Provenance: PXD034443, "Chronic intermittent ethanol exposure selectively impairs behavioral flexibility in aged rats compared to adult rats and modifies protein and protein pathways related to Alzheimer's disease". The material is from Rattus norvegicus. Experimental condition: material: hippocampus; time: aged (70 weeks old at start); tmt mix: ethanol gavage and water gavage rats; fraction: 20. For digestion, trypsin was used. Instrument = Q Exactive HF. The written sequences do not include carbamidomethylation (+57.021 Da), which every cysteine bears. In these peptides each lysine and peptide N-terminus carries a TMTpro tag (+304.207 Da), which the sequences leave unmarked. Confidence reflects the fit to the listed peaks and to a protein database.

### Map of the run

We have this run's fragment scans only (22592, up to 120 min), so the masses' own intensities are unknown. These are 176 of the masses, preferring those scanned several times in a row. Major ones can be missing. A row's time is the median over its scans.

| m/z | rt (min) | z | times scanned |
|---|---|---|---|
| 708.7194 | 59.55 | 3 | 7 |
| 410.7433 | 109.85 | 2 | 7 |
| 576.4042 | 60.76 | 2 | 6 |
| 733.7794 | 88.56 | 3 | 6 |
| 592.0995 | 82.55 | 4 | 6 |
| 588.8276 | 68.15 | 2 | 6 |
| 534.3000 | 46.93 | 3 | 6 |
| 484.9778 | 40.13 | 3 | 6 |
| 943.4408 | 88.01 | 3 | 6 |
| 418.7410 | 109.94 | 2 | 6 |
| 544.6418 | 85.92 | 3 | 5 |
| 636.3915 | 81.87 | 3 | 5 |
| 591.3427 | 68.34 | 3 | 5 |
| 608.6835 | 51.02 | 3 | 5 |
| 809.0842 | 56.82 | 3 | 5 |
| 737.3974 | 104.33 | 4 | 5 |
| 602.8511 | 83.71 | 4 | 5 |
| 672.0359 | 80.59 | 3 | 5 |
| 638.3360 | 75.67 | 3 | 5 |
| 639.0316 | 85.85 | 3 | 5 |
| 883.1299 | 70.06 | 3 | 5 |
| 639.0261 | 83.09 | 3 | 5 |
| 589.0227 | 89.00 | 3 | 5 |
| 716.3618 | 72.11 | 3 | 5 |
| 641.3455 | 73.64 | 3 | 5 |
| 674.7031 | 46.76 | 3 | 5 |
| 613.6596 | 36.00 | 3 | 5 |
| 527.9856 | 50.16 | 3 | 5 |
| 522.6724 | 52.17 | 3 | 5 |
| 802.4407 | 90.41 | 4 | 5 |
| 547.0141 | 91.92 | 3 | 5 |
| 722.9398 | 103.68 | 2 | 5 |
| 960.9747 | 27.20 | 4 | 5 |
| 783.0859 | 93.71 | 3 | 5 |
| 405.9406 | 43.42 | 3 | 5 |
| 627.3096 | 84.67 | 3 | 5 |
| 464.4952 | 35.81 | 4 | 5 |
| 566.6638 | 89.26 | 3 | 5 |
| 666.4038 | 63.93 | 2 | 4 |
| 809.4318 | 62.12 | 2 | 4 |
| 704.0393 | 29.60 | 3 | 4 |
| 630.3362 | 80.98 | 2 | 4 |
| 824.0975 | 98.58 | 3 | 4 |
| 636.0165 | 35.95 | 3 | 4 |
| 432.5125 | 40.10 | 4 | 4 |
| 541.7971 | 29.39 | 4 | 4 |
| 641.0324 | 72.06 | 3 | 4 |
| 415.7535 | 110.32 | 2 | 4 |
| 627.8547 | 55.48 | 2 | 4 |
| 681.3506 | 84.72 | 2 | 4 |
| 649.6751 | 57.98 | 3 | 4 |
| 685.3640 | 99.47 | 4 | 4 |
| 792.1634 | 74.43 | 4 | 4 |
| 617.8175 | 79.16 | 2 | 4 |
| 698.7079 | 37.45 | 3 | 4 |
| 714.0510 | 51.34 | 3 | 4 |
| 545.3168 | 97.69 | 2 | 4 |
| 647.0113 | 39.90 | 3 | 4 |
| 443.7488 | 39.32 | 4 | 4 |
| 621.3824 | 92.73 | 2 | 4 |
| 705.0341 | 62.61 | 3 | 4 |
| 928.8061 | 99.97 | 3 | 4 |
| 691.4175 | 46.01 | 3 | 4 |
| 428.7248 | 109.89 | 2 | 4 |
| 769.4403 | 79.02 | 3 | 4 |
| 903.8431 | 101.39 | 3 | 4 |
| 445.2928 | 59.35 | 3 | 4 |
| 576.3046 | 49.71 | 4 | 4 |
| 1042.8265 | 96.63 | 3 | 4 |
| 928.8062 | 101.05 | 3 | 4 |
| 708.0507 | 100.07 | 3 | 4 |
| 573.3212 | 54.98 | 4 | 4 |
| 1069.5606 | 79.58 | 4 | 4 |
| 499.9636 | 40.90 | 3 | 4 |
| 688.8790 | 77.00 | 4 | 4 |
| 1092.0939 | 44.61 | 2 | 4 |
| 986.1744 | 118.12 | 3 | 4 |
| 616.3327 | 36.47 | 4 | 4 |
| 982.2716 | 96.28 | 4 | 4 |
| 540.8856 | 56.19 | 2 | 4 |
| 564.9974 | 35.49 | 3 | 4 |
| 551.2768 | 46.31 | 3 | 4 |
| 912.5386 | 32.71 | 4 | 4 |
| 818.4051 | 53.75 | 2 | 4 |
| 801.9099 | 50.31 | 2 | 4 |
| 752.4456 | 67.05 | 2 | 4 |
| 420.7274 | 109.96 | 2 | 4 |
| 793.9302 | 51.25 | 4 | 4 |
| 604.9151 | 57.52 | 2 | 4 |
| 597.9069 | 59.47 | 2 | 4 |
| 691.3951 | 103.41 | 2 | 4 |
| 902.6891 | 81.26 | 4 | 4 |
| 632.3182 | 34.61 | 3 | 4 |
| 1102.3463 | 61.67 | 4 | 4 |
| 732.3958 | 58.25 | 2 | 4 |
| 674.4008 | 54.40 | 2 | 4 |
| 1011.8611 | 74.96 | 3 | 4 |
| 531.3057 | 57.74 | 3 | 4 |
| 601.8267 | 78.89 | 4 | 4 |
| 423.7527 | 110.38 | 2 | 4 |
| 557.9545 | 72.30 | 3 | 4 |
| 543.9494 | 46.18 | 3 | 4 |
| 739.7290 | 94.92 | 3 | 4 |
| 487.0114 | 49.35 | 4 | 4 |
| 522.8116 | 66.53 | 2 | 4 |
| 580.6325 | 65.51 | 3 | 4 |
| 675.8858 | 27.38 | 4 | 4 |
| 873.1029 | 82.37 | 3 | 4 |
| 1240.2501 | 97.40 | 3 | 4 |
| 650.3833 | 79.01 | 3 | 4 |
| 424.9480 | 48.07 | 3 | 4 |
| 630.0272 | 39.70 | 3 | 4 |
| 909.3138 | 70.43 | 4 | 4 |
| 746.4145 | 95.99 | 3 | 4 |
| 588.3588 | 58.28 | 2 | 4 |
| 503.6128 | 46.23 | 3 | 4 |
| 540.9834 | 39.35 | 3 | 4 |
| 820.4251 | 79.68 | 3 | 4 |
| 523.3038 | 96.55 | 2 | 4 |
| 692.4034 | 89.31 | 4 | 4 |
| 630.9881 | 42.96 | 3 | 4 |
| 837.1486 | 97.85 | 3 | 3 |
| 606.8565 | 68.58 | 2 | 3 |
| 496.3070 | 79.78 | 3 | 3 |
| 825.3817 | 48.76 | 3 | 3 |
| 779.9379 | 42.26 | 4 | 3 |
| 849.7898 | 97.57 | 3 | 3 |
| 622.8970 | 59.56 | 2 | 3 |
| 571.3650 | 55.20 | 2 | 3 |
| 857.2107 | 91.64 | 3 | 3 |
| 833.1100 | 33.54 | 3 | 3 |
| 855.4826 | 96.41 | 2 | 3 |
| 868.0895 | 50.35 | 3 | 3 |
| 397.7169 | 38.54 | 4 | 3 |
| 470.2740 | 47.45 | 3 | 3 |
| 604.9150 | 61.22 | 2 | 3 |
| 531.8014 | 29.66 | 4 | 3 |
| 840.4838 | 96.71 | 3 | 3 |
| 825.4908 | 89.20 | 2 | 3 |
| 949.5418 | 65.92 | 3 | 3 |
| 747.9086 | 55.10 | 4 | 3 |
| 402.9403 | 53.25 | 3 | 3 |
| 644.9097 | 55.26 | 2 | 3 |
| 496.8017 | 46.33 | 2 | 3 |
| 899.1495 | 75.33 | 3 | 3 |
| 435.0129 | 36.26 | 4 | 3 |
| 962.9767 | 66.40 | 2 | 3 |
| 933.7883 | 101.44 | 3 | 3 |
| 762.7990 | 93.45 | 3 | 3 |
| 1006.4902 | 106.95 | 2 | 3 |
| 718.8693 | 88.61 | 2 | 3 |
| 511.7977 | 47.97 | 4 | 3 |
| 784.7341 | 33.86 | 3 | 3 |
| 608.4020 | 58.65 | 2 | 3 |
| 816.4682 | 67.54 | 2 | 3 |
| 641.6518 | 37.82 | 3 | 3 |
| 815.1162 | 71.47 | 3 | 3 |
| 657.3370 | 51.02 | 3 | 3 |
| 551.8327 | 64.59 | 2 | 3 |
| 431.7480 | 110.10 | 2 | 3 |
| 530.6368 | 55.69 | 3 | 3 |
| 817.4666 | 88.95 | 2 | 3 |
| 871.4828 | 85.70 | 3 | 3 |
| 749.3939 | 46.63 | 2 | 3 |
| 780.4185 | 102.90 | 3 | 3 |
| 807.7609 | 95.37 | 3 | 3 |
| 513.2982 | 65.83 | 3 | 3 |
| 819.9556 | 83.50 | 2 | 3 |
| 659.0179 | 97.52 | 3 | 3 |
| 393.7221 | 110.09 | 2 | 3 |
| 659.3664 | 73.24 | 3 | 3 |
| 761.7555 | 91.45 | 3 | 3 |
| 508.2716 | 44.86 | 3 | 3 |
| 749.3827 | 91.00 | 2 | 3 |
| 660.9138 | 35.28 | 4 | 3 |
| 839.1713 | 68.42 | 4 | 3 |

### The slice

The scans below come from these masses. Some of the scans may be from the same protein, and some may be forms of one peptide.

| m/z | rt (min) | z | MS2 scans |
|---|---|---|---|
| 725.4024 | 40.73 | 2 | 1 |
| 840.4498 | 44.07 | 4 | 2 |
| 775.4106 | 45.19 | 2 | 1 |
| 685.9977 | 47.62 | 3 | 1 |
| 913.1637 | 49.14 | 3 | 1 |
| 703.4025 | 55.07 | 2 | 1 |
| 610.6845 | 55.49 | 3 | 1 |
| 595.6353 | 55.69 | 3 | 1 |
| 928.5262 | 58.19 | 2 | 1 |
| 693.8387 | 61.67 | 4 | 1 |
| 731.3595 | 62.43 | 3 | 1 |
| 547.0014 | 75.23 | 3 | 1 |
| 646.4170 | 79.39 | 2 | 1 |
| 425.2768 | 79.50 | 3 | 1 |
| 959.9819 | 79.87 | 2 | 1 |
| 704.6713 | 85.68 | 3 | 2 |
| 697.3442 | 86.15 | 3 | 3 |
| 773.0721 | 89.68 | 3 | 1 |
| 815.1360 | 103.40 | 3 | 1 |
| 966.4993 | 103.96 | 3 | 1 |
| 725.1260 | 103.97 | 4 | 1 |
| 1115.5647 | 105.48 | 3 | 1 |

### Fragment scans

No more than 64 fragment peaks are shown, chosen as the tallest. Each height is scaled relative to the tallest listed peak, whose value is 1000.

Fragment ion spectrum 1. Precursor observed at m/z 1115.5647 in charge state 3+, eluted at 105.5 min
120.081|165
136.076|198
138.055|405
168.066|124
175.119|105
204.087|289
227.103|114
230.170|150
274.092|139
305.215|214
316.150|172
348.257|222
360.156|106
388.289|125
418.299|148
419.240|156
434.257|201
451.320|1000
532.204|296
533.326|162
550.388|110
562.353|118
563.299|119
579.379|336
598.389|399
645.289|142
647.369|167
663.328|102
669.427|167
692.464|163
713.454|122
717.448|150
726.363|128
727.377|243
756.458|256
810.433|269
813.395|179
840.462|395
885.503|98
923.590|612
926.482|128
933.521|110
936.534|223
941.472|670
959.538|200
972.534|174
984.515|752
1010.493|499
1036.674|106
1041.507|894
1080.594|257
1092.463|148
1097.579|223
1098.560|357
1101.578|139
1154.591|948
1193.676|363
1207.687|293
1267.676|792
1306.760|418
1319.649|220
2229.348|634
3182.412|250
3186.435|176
Peaks accounted for:
y1 451.32
b7 1154.59
b6 1041.51
b8 1267.68
y2 598.39
int PFDGD 532.20
y4 756.46
y9 1319.65
whole tag 305.22
b1 434.26
Y immonium 136.08
b4 813.40
y6 972.53
int SLD 316.15
y3 669.43
F immonium 120.08
int PFDGDL 645.29
y7 1101.58
b5 926.48
b3 726.36
b2 563.30
int PFD 360.16
y5 885.50
Best match: EEYSLDLIPFDGDLLSMESESAFK selected as M+1
Assignment confidence: secure, 99%
Close rivals: none
From: Vacuolar protein sorting-associated protein 33A (Vps33a, Q63615)

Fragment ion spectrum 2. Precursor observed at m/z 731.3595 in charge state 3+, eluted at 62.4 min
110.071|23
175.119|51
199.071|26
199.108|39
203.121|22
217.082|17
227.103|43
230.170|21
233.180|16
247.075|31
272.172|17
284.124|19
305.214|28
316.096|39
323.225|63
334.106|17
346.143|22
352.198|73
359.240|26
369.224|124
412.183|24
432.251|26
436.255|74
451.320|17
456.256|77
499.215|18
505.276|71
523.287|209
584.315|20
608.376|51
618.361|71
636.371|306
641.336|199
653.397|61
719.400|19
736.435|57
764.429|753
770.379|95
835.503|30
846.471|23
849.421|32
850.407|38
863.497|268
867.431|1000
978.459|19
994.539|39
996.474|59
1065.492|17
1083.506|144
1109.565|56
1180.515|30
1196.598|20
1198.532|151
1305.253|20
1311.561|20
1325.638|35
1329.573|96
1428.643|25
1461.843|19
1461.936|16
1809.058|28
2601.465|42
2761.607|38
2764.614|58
Peaks accounted for:
y8 867.43
b4 764.43
b3 636.37
b5 863.50
b2 523.29
y6 641.34
y11 1198.53
y10 1083.51
y3 369.22
y12 1329.57
y7 770.38
y4 456.26
b1 436.26
y3-17 352.20
b2-18 505.28
b3-18 618.36
y9 996.47
a4 736.44
b7 1109.57
a3 608.38
y1 175.12
int EP 227.10
int MDS-18 316.10
b6 994.54
int EP-28 199.11
y8-17 850.41
b9 1325.64
y8-18 849.42
int MD 247.08
y11-18 1180.52
a5 835.50
whole tag 305.21
int SE-18 199.07
y13 1428.64
int PEGQ 412.18
b5-17 846.47
int VMD 346.14
y12-18 1311.56
y5 584.32
b8 1196.60
int PEG 284.12
y9-18 978.46
int PEGQS 499.22
y10-18 1065.49
int MDS 334.11
int SE 217.08
y2 272.17
Best match: MSLQVMDSEPEGQSPPR
Assignment confidence: secure, 99%
Close rivals: none
From: Phospholipid phosphatase-related protein type 4 (Plppr4, Q7TMB7)

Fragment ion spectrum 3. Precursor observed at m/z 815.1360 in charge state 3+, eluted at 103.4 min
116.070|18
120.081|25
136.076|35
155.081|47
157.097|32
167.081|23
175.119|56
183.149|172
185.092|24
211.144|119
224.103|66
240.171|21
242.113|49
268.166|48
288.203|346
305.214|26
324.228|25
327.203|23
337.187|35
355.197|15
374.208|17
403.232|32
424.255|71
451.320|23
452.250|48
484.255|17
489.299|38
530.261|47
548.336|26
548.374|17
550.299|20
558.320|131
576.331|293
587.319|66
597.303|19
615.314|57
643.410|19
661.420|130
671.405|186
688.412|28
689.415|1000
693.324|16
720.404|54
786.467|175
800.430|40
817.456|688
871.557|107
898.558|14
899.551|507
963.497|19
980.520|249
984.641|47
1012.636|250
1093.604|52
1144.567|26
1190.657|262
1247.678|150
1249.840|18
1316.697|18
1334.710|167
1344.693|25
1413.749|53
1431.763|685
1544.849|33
Peaks accounted for:
b4 689.42
y7 817.46
y13 1431.76
b6 899.55
y2 288.20
b3 576.33
y10 1190.66
b7 1012.64
y8 980.52
b4-18 671.41
b5 786.47
int LP-28 183.15
y12 1334.71
y11 1247.68
b3-18 558.32
a4 661.42
int LP 211.14
a6 871.56
y10-17(2+) 587.32
int PSG-18 224.10
int PSGPIY 615.31
y1 175.12
y6 720.40
y13-18 1413.75
y9 1093.60
int PSG 242.11
int GPI 268.17
int PSGPI 452.25
int PGLFD 530.26
a7 984.64
int GP 155.08
y7-17 800.43
b2 489.30
Y immonium 136.08
y14 1544.85
int PS-28 157.10
y3 403.23
a3 548.34
whole tag 305.21
int LPI 324.23
F immonium 120.08
int PS 185.09
int PS-18 167.08
y4 550.30
y8-17 963.50
y12-18 1316.70
int PIY 374.21
int LPSG 355.20
Best match: PSSLPILPSGPIYPGLFDIR
Assignment confidence: secure, 99%
Close rivals: none
From: SH3 and multiple ankyrin repeat domains protein 1 (Shank1, Q9WV48)

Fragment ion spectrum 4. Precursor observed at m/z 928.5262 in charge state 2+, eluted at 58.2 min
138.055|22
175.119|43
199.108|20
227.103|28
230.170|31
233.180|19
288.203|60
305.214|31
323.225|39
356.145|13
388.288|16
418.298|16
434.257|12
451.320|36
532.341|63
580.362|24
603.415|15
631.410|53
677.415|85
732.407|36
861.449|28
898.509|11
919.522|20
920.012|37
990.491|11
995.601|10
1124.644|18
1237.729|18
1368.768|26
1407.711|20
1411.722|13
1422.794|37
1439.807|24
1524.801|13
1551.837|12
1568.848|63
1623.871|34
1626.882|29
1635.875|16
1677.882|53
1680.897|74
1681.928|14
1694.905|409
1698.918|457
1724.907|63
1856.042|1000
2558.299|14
Peaks accounted for:
precursor 1856.04
b8 1568.85
y2 288.20
y1 175.12
y9 1422.79
precursor-17(2+) 920.01
y6 732.41
whole tag 305.21
y7 861.45
b6 1368.77
b7 1439.81
precursor-18(2+) 919.52
b4 1124.64
b5 1237.73
b9 1681.93
b1 434.26
y8 990.49
b3 995.60
Best match: EKEELMAELR
Assignment confidence: probable, 90%
Close rivals: none
From: Lys-63-specific deubiquitinase BRCC36 (Brcc3, B2RYM5)

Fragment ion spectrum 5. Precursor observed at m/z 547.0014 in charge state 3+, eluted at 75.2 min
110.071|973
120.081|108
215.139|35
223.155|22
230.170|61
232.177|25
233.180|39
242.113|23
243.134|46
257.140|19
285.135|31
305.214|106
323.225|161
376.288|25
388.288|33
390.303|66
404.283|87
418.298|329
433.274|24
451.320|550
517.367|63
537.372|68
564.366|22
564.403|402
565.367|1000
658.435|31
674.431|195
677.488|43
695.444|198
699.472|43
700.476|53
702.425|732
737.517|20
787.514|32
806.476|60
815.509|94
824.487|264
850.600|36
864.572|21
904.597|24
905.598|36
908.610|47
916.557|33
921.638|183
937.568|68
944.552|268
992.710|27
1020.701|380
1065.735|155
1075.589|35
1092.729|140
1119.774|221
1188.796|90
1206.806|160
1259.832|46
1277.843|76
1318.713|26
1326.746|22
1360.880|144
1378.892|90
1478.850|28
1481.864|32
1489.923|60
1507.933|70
Peaks accounted for:
b2 565.37
H immonium 110.07
b3 702.43
y1 451.32
y2 564.40
b1 418.30
b5 944.55
y4 824.49
y3 695.44
a3 674.43
F immonium 120.08
whole tag 305.21
b4 815.51
y5 937.57
a2 537.37
a1 390.30
y4-18 806.48
int IE 243.13
int IE-28 215.14
b6 1075.59
a5 916.56
a4 787.51
int FH 285.14
int FH-28 257.14
Best match: IFHIEMLK
Assignment confidence: secure, 99%
Close rivals: none
From: AH receptor-interacting protein (Aip, Q5FWY5)

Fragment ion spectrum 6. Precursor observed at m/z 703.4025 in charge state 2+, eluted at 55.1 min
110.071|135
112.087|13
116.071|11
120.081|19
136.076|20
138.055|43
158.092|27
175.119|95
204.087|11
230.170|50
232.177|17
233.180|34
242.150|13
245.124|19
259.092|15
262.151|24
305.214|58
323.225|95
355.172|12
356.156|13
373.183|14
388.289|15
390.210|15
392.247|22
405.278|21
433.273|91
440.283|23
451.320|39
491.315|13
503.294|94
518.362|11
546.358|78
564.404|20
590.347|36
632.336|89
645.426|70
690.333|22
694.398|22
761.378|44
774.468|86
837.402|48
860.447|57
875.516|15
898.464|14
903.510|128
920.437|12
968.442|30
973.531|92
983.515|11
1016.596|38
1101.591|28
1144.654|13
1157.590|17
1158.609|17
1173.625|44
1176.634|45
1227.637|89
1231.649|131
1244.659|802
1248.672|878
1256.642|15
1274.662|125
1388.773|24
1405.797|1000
Peaks accounted for:
precursor 1405.80
b5 903.51
y1 175.12
y4 503.29
y8 973.53
b1 433.27
y5 632.34
b4 774.47
b2 546.36
b3 645.43
whole tag 305.21
y7 860.45
y6 761.38
b6 1016.60
y1-17 158.09
y2 262.15
precursor-18(2+) 694.40
a1 405.28
y2-17 245.12
a5 875.52
y3 390.21
y3-17 373.18
b7 1144.65
R-17 immonium 112.09
a2 518.36
Best match: QLVEELQSR
Assignment confidence: secure, 99%
Close rivals: none
From: E3 ubiquitin-protein ligase MIB2 (Mib2, Q68LP1)

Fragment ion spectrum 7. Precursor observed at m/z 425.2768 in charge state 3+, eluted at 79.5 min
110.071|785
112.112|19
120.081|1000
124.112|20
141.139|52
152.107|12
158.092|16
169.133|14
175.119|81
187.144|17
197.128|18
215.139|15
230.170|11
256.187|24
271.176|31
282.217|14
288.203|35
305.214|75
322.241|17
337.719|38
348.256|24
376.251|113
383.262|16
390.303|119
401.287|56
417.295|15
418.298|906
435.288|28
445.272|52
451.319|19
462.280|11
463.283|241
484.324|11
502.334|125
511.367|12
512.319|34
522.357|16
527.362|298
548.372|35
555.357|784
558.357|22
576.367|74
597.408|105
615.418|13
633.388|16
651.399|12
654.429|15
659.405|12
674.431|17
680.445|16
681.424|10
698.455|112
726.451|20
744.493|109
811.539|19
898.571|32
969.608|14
Peaks accounted for:
b2 463.28
y4 502.33
b1 376.25
y6 698.46
y5-18 597.41
y1 175.12
whole tag 305.21
b3 576.37
y3 401.29
b2-18 445.27
y2 288.20
a3 548.37
y8 898.57
y2-17 271.18
a2 435.29
a1 348.26
b3-18 558.36
y7 811.54
y1-17 158.09
y6-18 680.45
y5 615.42
b4 659.41
y4-18 484.32
y6-17 681.42
Best match: ASLT(-18.01)LTLLR
Assignment confidence: probable, 90%
Close rivals: none
From: Intercellular adhesion molecule 5 (Icam5, D4A435)

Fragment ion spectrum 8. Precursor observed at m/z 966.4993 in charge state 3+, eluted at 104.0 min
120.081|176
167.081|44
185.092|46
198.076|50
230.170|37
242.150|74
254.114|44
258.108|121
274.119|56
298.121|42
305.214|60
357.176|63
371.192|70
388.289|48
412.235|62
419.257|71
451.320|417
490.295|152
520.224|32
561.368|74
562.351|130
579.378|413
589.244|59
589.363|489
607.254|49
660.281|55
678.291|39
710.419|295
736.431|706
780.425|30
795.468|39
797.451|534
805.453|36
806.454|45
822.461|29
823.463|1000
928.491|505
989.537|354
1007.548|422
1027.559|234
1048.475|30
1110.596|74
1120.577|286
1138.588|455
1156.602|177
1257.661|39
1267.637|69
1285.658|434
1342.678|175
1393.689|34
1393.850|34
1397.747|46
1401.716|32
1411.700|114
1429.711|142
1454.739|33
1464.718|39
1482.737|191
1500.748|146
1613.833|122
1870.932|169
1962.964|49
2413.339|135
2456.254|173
Peaks accounted for:
b5 823.46
b4 736.43
y4 797.45
y5 928.49
b3 589.36
b8 1138.59
b9 1285.66
b7 1007.55
y1 451.32
y2 579.38
b7-18 989.54
y3 710.42
b8-18 1120.58
y6 1027.56
b12-18 1482.74
y7 1156.60
F immonium 120.08
b10 1342.68
b15 1870.93
b2 490.30
b12 1500.75
b11 1429.71
y2-17 562.35
b13 1613.83
int QE 258.11
b11-18 1411.70
a3 561.37
a8 1110.60
int LQ 242.15
b1 419.26
int LQE 371.19
b9-18 1267.64
int QEV 357.18
whole tag 305.21
int PSMFGS 607.25
int SP 185.09
y9 1397.75
int SP-18 167.08
a9 1257.66
a5 795.47
b5-18 805.45
a11 1401.72
int PSMFG 520.22
y4-17 780.43
Best match: NAVFSPSMFGSALQEVMSMQK
Assignment confidence: secure, 99%
Close rivals: none
From: Rho GTPase-activating protein 39 (Arhgap39, A6HSD4)

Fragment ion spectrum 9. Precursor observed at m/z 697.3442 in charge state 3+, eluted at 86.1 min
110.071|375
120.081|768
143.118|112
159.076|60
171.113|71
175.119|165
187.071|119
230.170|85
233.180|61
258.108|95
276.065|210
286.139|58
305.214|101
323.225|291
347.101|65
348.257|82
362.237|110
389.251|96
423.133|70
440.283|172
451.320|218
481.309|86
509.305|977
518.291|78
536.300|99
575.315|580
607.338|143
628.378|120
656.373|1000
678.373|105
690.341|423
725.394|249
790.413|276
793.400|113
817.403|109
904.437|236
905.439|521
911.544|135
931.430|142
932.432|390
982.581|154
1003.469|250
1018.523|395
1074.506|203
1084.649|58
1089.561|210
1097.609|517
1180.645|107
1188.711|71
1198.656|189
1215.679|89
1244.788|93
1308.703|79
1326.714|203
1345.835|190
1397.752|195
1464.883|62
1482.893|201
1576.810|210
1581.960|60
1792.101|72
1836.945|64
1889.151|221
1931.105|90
Peaks accounted for:
b3 656.37
b2 509.31
F immonium 120.08
y5 575.32
y6 690.34
y8 904.44
y1 175.12
b5 931.43
a3 628.38
b1 362.24
whole tag 305.21
y3 389.25
int DAA 258.11
a2 481.31
y4 518.29
int FCD 423.13
int CDA 347.10
Best match: GFFCDAALDVDGETLR
Assignment confidence: secure, 99%
Close rivals: none
From: Intercellular adhesion molecule 5 (Icam5, D4A435)

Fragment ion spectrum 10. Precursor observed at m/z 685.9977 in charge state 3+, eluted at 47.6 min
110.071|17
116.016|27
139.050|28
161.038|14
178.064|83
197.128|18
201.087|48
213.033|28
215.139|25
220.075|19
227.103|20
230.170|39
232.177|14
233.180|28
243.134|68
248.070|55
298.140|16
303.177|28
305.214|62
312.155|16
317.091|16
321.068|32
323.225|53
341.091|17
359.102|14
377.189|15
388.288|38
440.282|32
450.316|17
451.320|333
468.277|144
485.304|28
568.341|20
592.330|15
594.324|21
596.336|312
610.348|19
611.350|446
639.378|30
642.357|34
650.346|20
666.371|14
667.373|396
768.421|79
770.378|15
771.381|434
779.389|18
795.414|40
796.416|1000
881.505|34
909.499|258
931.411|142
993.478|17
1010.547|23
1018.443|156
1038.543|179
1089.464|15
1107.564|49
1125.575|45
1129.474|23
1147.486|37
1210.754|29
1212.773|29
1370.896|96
Peaks accounted for:
b4 796.42
y2 611.35
y3 771.38
b3 667.37
y1 451.32
b2 596.34
b5 909.50
b6 1038.54
y5 1018.44
b1 468.28
y4 931.41
a4 768.42
int EL 243.13
whole tag 305.21
int SC 248.07
b7-18 1107.56
int AE 201.09
b7 1125.58
y6 1147.49
a5 881.51
int CC 321.07
a1 440.28
a3 639.38
int EL-28 215.14
y6-18 1129.47
a6 1010.55
y2-17 594.32
a2 568.34
b3-17 650.35
int SC-28 220.08
b4-17 779.39
Best match: YQAELESCCCK
Assignment confidence: secure, 99%
Close rivals: none
From: Mitochondrial potassium channel ATP-binding subunit (Abcb8, Q5RKI8)

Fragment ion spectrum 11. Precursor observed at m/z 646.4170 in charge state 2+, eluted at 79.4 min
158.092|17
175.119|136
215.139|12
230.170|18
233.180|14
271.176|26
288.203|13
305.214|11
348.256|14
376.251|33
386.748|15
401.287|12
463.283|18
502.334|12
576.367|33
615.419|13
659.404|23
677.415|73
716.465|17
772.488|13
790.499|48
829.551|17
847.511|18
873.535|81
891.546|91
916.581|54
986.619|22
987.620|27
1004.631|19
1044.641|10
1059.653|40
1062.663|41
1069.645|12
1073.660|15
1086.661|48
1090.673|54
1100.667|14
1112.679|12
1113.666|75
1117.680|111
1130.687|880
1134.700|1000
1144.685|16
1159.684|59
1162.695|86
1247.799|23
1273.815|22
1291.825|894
Relative to scan 7, this peptide measures about 18.01 Da heavier. Shared peaks include that scan's b1, b2, b3, y1, y2, y3, y4 and y5. Moved by the same mass: that scan's b4 to 677.42, y6 to 716.47, y7 to 829.55, y8 to 916.58.
Peaks accounted for:
precursor 1291.83
y1 175.12
b6 891.55
b6-18 873.54
b4 677.42
y8 916.58
b5 790.50
b1 376.25
b3 576.37
y2-17 271.18
b4-18 659.40
b7-18 986.62
b7 1004.63
b2 463.28
y7 829.55
y6 716.47
y1-17 158.09
a1 348.26
y5 615.42
y2 288.20
b5-18 772.49
y4 502.33
y3 401.29
whole tag 305.21
Best match: ASLTLTLLR
Assignment confidence: secure, 99%
Close rivals: none
From: Intercellular adhesion molecule 5 (Icam5, D4A435)

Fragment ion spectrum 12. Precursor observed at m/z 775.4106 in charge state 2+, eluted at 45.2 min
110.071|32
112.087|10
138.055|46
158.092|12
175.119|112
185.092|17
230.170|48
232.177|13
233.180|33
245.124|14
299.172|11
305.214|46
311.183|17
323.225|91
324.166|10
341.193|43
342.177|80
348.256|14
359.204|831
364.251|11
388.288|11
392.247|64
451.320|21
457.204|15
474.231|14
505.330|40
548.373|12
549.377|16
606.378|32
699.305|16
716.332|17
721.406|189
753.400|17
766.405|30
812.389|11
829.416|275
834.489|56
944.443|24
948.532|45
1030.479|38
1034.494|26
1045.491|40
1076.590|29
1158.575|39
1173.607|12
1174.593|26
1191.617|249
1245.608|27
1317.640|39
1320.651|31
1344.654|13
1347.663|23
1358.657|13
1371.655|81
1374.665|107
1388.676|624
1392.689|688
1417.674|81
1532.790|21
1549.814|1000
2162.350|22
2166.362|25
Peaks accounted for:
precursor 1549.81
y3 359.20
y7 829.42
b8 1191.62
b4 721.41
y1 175.12
y3-17 342.18
b1 392.25
b5 834.49
whole tag 305.21
b6 948.53
y3-18 341.19
b2 505.33
y9 1045.49
y10 1158.58
b3 606.38
precursor-18(2+) 766.41
b7 1076.59
b8-17 1174.59
y8 944.44
y6 716.33
int PS 185.09
y6-17 699.31
y4-17 457.20
y2-17 245.12
y4 474.23
b8-18 1173.61
y1-17 158.09
y7-17 812.39
a1 364.25
R-17 immonium 112.09
Best match: SLTDLNQDPSR
Assignment confidence: secure, 99%
Close rivals: none
From: Phospholipid phosphatase-related protein type 4 (Plppr4, Q7TMB7)

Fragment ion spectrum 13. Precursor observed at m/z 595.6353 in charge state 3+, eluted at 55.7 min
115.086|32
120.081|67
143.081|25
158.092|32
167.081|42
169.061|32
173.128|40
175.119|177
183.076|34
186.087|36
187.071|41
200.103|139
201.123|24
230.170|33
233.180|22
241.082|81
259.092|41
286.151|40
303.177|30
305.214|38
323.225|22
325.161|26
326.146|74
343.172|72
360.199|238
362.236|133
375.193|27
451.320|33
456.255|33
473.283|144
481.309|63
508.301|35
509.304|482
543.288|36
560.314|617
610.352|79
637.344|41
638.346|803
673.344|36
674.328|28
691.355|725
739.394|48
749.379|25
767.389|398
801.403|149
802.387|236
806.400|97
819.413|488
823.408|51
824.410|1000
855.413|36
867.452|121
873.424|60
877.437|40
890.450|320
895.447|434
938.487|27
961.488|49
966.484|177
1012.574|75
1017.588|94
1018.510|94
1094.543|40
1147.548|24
Peaks accounted for:
b5 824.41
b3 638.35
y6 691.36
y5 560.31
y7 819.41
b2 509.30
b6 895.45
b4 767.39
y8 890.45
y3 360.20
y7-17 802.39
b7 966.48
y1 175.12
y7-18 801.40
y4 473.28
int AQ 200.10
b1 362.24
a6 867.45
b5-18 806.40
y10 1018.51
int EE-18 241.08
a3 610.35
y3-17 343.17
F immonium 120.08
a2 481.31
y8-17 873.42
y9 961.49
a4 739.39
int EG 187.07
int EE 259.09
int SL-28 173.13
b8 1094.54
y2-17 286.15
b6-18 877.44
whole tag 305.21
int GQ 186.09
y6-18 673.34
y5-17 543.29
y4-17 456.26
y1-17 158.09
int AA-28 115.09
int EG-18 169.06
y2 303.18
y6-17 674.33
a7 938.49
int AA 143.08
b4-18 749.38
y11 1147.55
int SL 201.12
Best match: GFEEGAAQMSLGQR
Assignment confidence: secure, 99%
Close rivals: none
From: Peptidyl-prolyl cis-trans isomerase FKBP1B (Fkbp1b, P97534)

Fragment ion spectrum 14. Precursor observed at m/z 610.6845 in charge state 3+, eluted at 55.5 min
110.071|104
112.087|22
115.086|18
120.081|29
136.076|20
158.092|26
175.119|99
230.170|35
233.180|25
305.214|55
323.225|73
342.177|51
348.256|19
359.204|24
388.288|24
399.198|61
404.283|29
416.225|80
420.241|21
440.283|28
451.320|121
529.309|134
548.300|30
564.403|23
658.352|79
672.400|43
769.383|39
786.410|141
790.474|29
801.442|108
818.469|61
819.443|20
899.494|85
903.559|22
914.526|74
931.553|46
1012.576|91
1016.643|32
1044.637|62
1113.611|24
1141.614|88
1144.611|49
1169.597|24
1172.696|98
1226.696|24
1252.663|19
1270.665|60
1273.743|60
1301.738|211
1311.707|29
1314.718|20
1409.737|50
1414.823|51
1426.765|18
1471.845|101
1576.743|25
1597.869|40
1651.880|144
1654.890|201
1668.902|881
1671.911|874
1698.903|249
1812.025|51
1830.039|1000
Peaks accounted for:
precursor 1830.04
b8 1301.74
y7 786.41
y5 529.31
b4-17 801.44
b10 1471.85
y1 175.12
b7 1172.70
y9 1012.58
y10 1141.61
y8 899.49
y4 416.23
y6 658.35
b5-17 914.53
b6 1044.64
b4 818.47
y4-17 399.20
y11 1270.67
a8 1273.74
whole tag 305.21
b9 1414.82
y3-17 342.18
y12-17 1409.74
b5 931.55
b3-17 672.40
y7-17 769.38
a6 1016.64
a4 790.47
b1 404.28
y1-17 158.09
y3 359.20
R-17 immonium 112.09
a5 903.56
y11-18 1252.66
y12 1426.77
Best match: VREELIQELGPSR
Assignment confidence: secure, 99%
Close rivals: none
From: Cytochrome P450 (Cyp2s1, D4A820)

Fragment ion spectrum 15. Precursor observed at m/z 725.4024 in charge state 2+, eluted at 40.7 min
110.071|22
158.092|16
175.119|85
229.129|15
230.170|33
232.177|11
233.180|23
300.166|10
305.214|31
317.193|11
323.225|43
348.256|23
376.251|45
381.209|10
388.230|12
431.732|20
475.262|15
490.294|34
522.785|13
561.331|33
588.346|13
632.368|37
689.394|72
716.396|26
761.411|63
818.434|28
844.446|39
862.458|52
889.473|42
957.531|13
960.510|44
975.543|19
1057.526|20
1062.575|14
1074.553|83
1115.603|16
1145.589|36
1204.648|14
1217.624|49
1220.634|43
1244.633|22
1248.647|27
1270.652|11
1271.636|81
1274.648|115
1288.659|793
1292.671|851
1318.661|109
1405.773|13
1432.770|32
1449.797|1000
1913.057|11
Peaks accounted for:
precursor 1449.80
y1 175.12
y11 1074.55
y7 689.39
b5 761.41
b6 862.46
b1 376.25
y10 960.51
y9 889.47
b6-18 844.45
b4 632.37
b2 490.29
b3 561.33
whole tag 305.21
y8 818.43
precursor-18(2+) 716.40
a1 348.26
y11-17 1057.53
b7 975.54
y1-17 158.09
b9-18 1115.60
y5 475.26
y2-17 229.13
b8 1062.58
b10 1204.65
y6 588.35
b7-18 957.53
y4 388.23
y3 317.19
y3-17 300.17
Best match: ANAAETISAAAR
Assignment confidence: secure, 99%
Close rivals: none
From: Gamma-aminobutyric acid receptor subunit alpha-4 (Gabra4, P28471)

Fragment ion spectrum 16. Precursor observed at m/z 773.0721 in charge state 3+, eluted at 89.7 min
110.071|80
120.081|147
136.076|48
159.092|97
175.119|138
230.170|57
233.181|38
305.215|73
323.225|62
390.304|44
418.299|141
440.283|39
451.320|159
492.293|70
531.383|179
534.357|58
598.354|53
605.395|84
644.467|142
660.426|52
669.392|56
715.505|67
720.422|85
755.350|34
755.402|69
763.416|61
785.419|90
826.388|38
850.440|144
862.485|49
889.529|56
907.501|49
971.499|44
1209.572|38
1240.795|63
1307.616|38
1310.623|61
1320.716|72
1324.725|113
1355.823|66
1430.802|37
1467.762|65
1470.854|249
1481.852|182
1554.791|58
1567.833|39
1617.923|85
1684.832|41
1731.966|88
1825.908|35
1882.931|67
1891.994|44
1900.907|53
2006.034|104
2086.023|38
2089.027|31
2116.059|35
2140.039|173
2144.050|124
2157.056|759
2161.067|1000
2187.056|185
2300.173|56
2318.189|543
Peaks accounted for:
F immonium 120.08
y7 850.44
b1 418.30
y1 175.12
whole tag 305.22
y4 492.29
b15 1882.93
b11 1467.76
b4 763.42
y14 1554.79
b5 862.49
a1 390.30
b14 1825.91
Best match: LSEEVLALNGDQTEGIFR, carrying a sodium ion in place of a proton (+21.982 Da) at an undetermined site
Assignment confidence: uncertain, 40%
Close rivals: none
From: Rho GTPase-activating protein 39 (Arhgap39, A6HSD4), if the peptide is right

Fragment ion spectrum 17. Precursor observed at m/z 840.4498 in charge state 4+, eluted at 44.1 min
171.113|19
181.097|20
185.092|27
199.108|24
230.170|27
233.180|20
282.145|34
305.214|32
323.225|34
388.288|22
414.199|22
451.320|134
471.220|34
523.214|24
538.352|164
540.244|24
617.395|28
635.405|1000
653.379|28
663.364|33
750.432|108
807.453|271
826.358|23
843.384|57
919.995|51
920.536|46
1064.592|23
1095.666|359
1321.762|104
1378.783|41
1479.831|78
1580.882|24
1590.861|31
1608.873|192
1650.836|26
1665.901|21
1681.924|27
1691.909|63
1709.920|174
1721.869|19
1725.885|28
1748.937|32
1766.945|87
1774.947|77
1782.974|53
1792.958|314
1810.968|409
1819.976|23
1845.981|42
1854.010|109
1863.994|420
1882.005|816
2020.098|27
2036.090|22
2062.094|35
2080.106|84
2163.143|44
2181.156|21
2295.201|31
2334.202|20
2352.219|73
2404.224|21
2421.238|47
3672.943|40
Peaks accounted for:
y3 635.41
b12 1882.01
b12-18 1863.99
b11 1810.97
b4 1095.67
b11-18 1792.96
y5 807.45
b9 1608.87
b10 1709.92
y2 538.35
y1 451.32
a12 1854.01
y4 750.43
b6 1321.76
b14 2080.11
b8 1479.83
b17 2352.22
b10-18 1691.91
a11 1782.97
b18-18 2421.24
y6 920.54
b15-18 2163.14
b7 1378.78
b14-18 2062.09
int PTTNG 471.22
b3 663.36
whole tag 305.21
b16 2295.20
b9-18 1590.86
y3-18 617.40
int PS 185.09
a10 1681.92
a9 1580.88
int PT 199.11
y8 1064.59
int PTTN 414.20
b15 2181.16
b17-18 2334.20
int PT-18 181.10
int LG 171.11
Best match: TQEKPEGTETTAPTTNGSLGDPSK
Assignment confidence: secure, 99%
Close rivals: none
From: LIM and cysteine-rich domains protein 1 (Lmcd1, Q6AYF2)

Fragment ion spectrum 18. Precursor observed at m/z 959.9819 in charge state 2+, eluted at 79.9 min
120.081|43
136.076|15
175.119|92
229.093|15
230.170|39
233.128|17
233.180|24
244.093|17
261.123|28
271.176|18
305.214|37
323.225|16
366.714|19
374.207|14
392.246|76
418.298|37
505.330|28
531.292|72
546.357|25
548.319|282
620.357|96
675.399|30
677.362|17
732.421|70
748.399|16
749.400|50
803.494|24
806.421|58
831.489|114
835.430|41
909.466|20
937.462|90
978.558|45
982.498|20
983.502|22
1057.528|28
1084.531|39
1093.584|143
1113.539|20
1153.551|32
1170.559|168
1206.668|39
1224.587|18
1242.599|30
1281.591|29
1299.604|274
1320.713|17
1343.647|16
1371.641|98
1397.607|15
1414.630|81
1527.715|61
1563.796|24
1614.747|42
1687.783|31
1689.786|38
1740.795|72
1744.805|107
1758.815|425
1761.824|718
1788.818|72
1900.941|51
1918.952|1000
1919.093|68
Peaks accounted for:
precursor 1918.95
y4 548.32
y11 1299.60
y10 1170.56
b10 1371.64
b3 620.36
y1 175.12
b6 937.46
y12 1414.63
b1 392.25
y4-17 531.29
y13 1527.72
b5 806.42
b4 749.40
F immonium 120.08
y7 835.43
b7 1084.53
whole tag 305.21
b8-18 1153.55
b9 1242.60
y11-18 1281.59
b2 505.33
y8+i 983.50
y9 1113.54
a6 909.47
y8 982.50
b9-18 1224.59
y2-17 271.18
y5 677.36
y6 748.40
a10 1343.65
Y immonium 136.08
y12-17 1397.61
int PYL 374.21
Best match: SIDEGMFSAEPYLR
Assignment confidence: secure, 99%
Close rivals: none
From: SH3 and multiple ankyrin repeat domains protein 1 (Shank1, Q9WV48)

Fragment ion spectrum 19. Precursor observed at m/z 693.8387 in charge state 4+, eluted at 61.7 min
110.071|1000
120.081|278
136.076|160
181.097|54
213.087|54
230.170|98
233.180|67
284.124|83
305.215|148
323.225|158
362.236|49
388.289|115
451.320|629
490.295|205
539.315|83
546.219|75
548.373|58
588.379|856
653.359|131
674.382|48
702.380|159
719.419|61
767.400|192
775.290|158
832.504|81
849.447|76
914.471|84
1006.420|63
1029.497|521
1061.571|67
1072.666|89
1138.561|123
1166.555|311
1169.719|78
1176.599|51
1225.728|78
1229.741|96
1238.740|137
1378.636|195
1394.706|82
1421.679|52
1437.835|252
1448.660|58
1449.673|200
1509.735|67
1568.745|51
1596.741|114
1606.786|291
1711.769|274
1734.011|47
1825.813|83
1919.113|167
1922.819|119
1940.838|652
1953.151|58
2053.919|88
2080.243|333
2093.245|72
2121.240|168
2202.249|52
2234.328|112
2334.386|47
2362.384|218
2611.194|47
Peaks accounted for:
H immonium 110.07
y2 588.38
b14 1940.84
y1 451.32
b6 1029.50
b7 1166.56
y11 1606.79
F immonium 120.08
b12 1711.77
b2 490.30
b10 1449.67
b9 1378.64
b4 767.40
Y immonium 136.08
whole tag 305.22
b3 653.36
a7 1138.56
b14-18 1922.82
b11 1596.74
b15 2053.92
b5 914.47
int PDA 284.12
b13 1825.81
y9 1394.71
y4 832.50
int PDAFD 546.22
y10 1509.74
y6 1061.57
y3 719.42
int PD 213.09
a10 1421.68
y7 1176.60
a11 1568.75
b1 362.24
Best match: GQYNFDHPDAFDNDLMHK
Assignment confidence: secure, 99%
Close rivals: none
From: Uridine-cytidine kinase (Uck1, F7EXY3)

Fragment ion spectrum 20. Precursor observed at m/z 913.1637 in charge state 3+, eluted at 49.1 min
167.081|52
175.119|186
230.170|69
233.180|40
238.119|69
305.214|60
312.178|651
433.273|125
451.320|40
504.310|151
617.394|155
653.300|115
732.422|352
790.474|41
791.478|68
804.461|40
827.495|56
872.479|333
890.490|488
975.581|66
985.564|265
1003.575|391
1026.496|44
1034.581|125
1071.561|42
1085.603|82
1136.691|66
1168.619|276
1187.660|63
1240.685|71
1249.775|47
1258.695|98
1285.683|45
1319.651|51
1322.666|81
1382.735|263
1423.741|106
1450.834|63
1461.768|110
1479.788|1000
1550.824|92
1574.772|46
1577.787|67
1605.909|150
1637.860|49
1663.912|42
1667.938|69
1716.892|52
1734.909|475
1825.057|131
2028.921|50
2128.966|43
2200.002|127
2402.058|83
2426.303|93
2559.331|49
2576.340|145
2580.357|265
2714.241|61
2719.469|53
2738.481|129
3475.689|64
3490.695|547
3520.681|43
Peaks accounted for:
y10 1479.79
y2 312.18
b6 890.49
y13 1734.91
b7 1003.58
b4 732.42
b6-18 872.48
b7-18 985.56
y9 1382.74
y1 175.12
b3 617.39
b2 504.31
b1 433.27
b15-17(2+) 1034.58
y5 653.30
y10-18 1461.77
b10 1258.70
b18 2426.30
y11 1550.82
y6 1085.60
b10-18 1240.69
a7 975.58
b9 1187.66
whole tag 305.21
int PPAEK 827.50
y13-18 1716.89
y12 1637.86
y8 1285.68
Best match: QALDASLPSAPPAEKPEDHR
Assignment confidence: secure, 99%
Close rivals: none
From: Mitochondrial potassium channel ATP-binding subunit (Abcb8, Q5RKI8)

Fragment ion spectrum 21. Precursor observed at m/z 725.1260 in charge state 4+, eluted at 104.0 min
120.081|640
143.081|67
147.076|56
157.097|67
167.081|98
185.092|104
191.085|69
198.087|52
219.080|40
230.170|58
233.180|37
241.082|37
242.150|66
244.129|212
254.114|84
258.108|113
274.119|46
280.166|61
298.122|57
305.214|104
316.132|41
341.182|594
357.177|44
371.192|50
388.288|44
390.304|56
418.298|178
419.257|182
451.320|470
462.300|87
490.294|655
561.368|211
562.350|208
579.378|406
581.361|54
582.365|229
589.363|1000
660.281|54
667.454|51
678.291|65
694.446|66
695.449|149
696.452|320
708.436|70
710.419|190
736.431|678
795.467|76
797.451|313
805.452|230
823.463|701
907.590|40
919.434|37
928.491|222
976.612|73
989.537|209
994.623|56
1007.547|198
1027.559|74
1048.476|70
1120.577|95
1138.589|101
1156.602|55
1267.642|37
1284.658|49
Same neutral mass as scan 8, at another charge and at about the same time. Shared peaks include that scan's b8, y1, y2, y3, y4, y5, y6 and y7.
Peaks accounted for:
b3 589.36
b5 823.46
b4 736.43
b2 490.29
F immonium 120.08
y1 451.32
y2 579.38
y4 797.45
b5-18 805.45
y5 928.49
a3 561.37
b7-18 989.54
y2-17 562.35
b7 1007.55
y3 710.42
b1 419.26
int QE 258.11
whole tag 305.21
int SP 185.09
b8 1138.59
int SP-18 167.08
b8-18 1120.58
a2 462.30
a5 795.47
y6 1027.56
a4 708.44
int SM-28 191.09
int SP-28 157.10
int LQ 242.15
int PSM-18 298.12
y7 1156.60
int LQE 371.19
y8 1284.66
int QEV 357.18
int PSM 316.13
int SM 219.08
b9-18 1267.64
Best match: NAVFSPSMFGSALQEVMSMQK
Assignment confidence: secure, 99%
Close rivals: none
From: Rho GTPase-activating protein 39 (Arhgap39, A6HSD4)

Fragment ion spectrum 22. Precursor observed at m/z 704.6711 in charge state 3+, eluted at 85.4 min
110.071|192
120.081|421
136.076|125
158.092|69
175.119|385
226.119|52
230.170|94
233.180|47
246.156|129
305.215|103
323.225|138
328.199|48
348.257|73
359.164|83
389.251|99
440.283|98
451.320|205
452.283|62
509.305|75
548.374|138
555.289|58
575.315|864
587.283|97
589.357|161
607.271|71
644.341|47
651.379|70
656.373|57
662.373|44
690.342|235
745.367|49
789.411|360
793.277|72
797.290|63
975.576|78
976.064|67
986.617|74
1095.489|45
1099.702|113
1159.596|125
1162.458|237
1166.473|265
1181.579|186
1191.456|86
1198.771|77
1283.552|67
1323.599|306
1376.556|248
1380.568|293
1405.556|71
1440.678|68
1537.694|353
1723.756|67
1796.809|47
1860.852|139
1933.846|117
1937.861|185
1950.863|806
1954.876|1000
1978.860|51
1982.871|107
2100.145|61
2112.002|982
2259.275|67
Compared with scan 9, this peptide measures about 21.98 Da heavier. The peaks in common include scan 9's b2, b3, y1, y3, y5 and y6.
Peaks accounted for:
precursor 2112.00
y5 575.32
F immonium 120.08
y1 175.12
y7 789.41
b11 1537.69
b9 1323.60
y6 690.34
y11 1159.60
whole tag 305.22
y3 389.25
b2 509.31
y1-17 158.09
b13 1723.76
b3 656.37
b7 1095.49
Best match: GFFCDAALDVDGETLR with a sodium ion in place of a proton (+21.982 Da) (unlocalised)
Assignment confidence: probable, 90%
Close rivals: none
From: Intercellular adhesion molecule 5 (Icam5, D4A435)

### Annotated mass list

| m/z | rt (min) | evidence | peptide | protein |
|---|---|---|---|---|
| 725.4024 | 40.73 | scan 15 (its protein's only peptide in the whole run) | ANAAETISAAAR | Gabra4 (rests on one peptide) |
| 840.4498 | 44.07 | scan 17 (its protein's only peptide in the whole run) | TQEKPEGTETTAPTTNGSLGDPSK | Lmcd1 (rests on one peptide) |
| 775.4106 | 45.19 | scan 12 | SLTDLNQDPSR | Plppr4 |
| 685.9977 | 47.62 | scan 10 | YQAELESCCCK | Abcb8 |
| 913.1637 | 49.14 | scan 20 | QALDASLPSAPPAEKPEDHR | Abcb8 |
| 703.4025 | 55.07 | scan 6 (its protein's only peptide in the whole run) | QLVEELQSR | Mib2 (rests on one peptide) |
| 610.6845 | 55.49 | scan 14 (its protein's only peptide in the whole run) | VREELIQELGPSR | Cyp2s1 (rests on one peptide) |
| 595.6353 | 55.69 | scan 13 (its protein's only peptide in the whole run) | GFEEGAAQMSLGQR | Fkbp1b (rests on one peptide) |
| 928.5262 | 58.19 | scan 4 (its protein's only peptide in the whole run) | EKEELMAELR | Brcc3 (rests on one peptide) |
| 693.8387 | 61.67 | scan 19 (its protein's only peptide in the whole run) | GQYNFDHPDAFDNDLMHK | Uck1 (rests on one peptide) |
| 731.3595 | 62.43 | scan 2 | MSLQVMDSEPEGQSPPR | Plppr4 |
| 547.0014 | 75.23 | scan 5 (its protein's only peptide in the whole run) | IFHIEMLK | Aip (rests on one peptide) |
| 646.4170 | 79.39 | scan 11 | ASLTLTLLR | Icam5 |
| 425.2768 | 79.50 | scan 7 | ASLT(-18.01)LTLLR | Icam5 |
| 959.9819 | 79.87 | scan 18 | SIDEGMFSAEPYLR | Shank1 |
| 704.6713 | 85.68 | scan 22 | GFFCDAALDVDGETLR with a sodium ion in place of a proton (+21.982 Da) (unlocalised) | Icam5 |
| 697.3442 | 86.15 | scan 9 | GFFCDAALDVDGETLR | Icam5 |
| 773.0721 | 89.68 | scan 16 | LSEEVLALNGDQTEGIFR with a sodium ion in place of a proton (+21.982 Da) (unlocalised) (only a guess) | Arhgap39, if the peptide is right |
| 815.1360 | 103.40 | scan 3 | PSSLPILPSGPIYPGLFDIR | Shank1 |
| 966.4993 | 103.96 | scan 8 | NAVFSPSMFGSALQEVMSMQK | Arhgap39 |
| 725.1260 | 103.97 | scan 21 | NAVFSPSMFGSALQEVMSMQK | Arhgap39 |
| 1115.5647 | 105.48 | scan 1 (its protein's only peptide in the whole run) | EEYSLDLIPFDGDLLSMESESAFK selected as M+1 | Vps33a (rests on one peptide) |

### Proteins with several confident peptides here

- Scans 2 and 12: 2 peptides of Phospholipid phosphatase-related protein type 4 (Plppr4, Q7TMB7). These scans cover residues 347-357 and 461-477 of its 766 residues.
- Scans 3 and 18: 2 peptides of SH3 and multiple ankyrin repeat domains protein 1 (Shank1, Q9WV48). These scans cover residues 1291-1304 and 2023-2042 of its 2167 residues.
- Scans 7, 9, 11 and 22: 2 peptides of Intercellular adhesion molecule 5 (Icam5, D4A435). These scans cover residues 151-159 and 380-395 of its 917 residues.
- Scans 10 and 20: 2 peptides of Mitochondrial potassium channel ATP-binding subunit (Abcb8, Q5RKI8). These scans cover residues 339-349 and 692-711 of its 714 residues.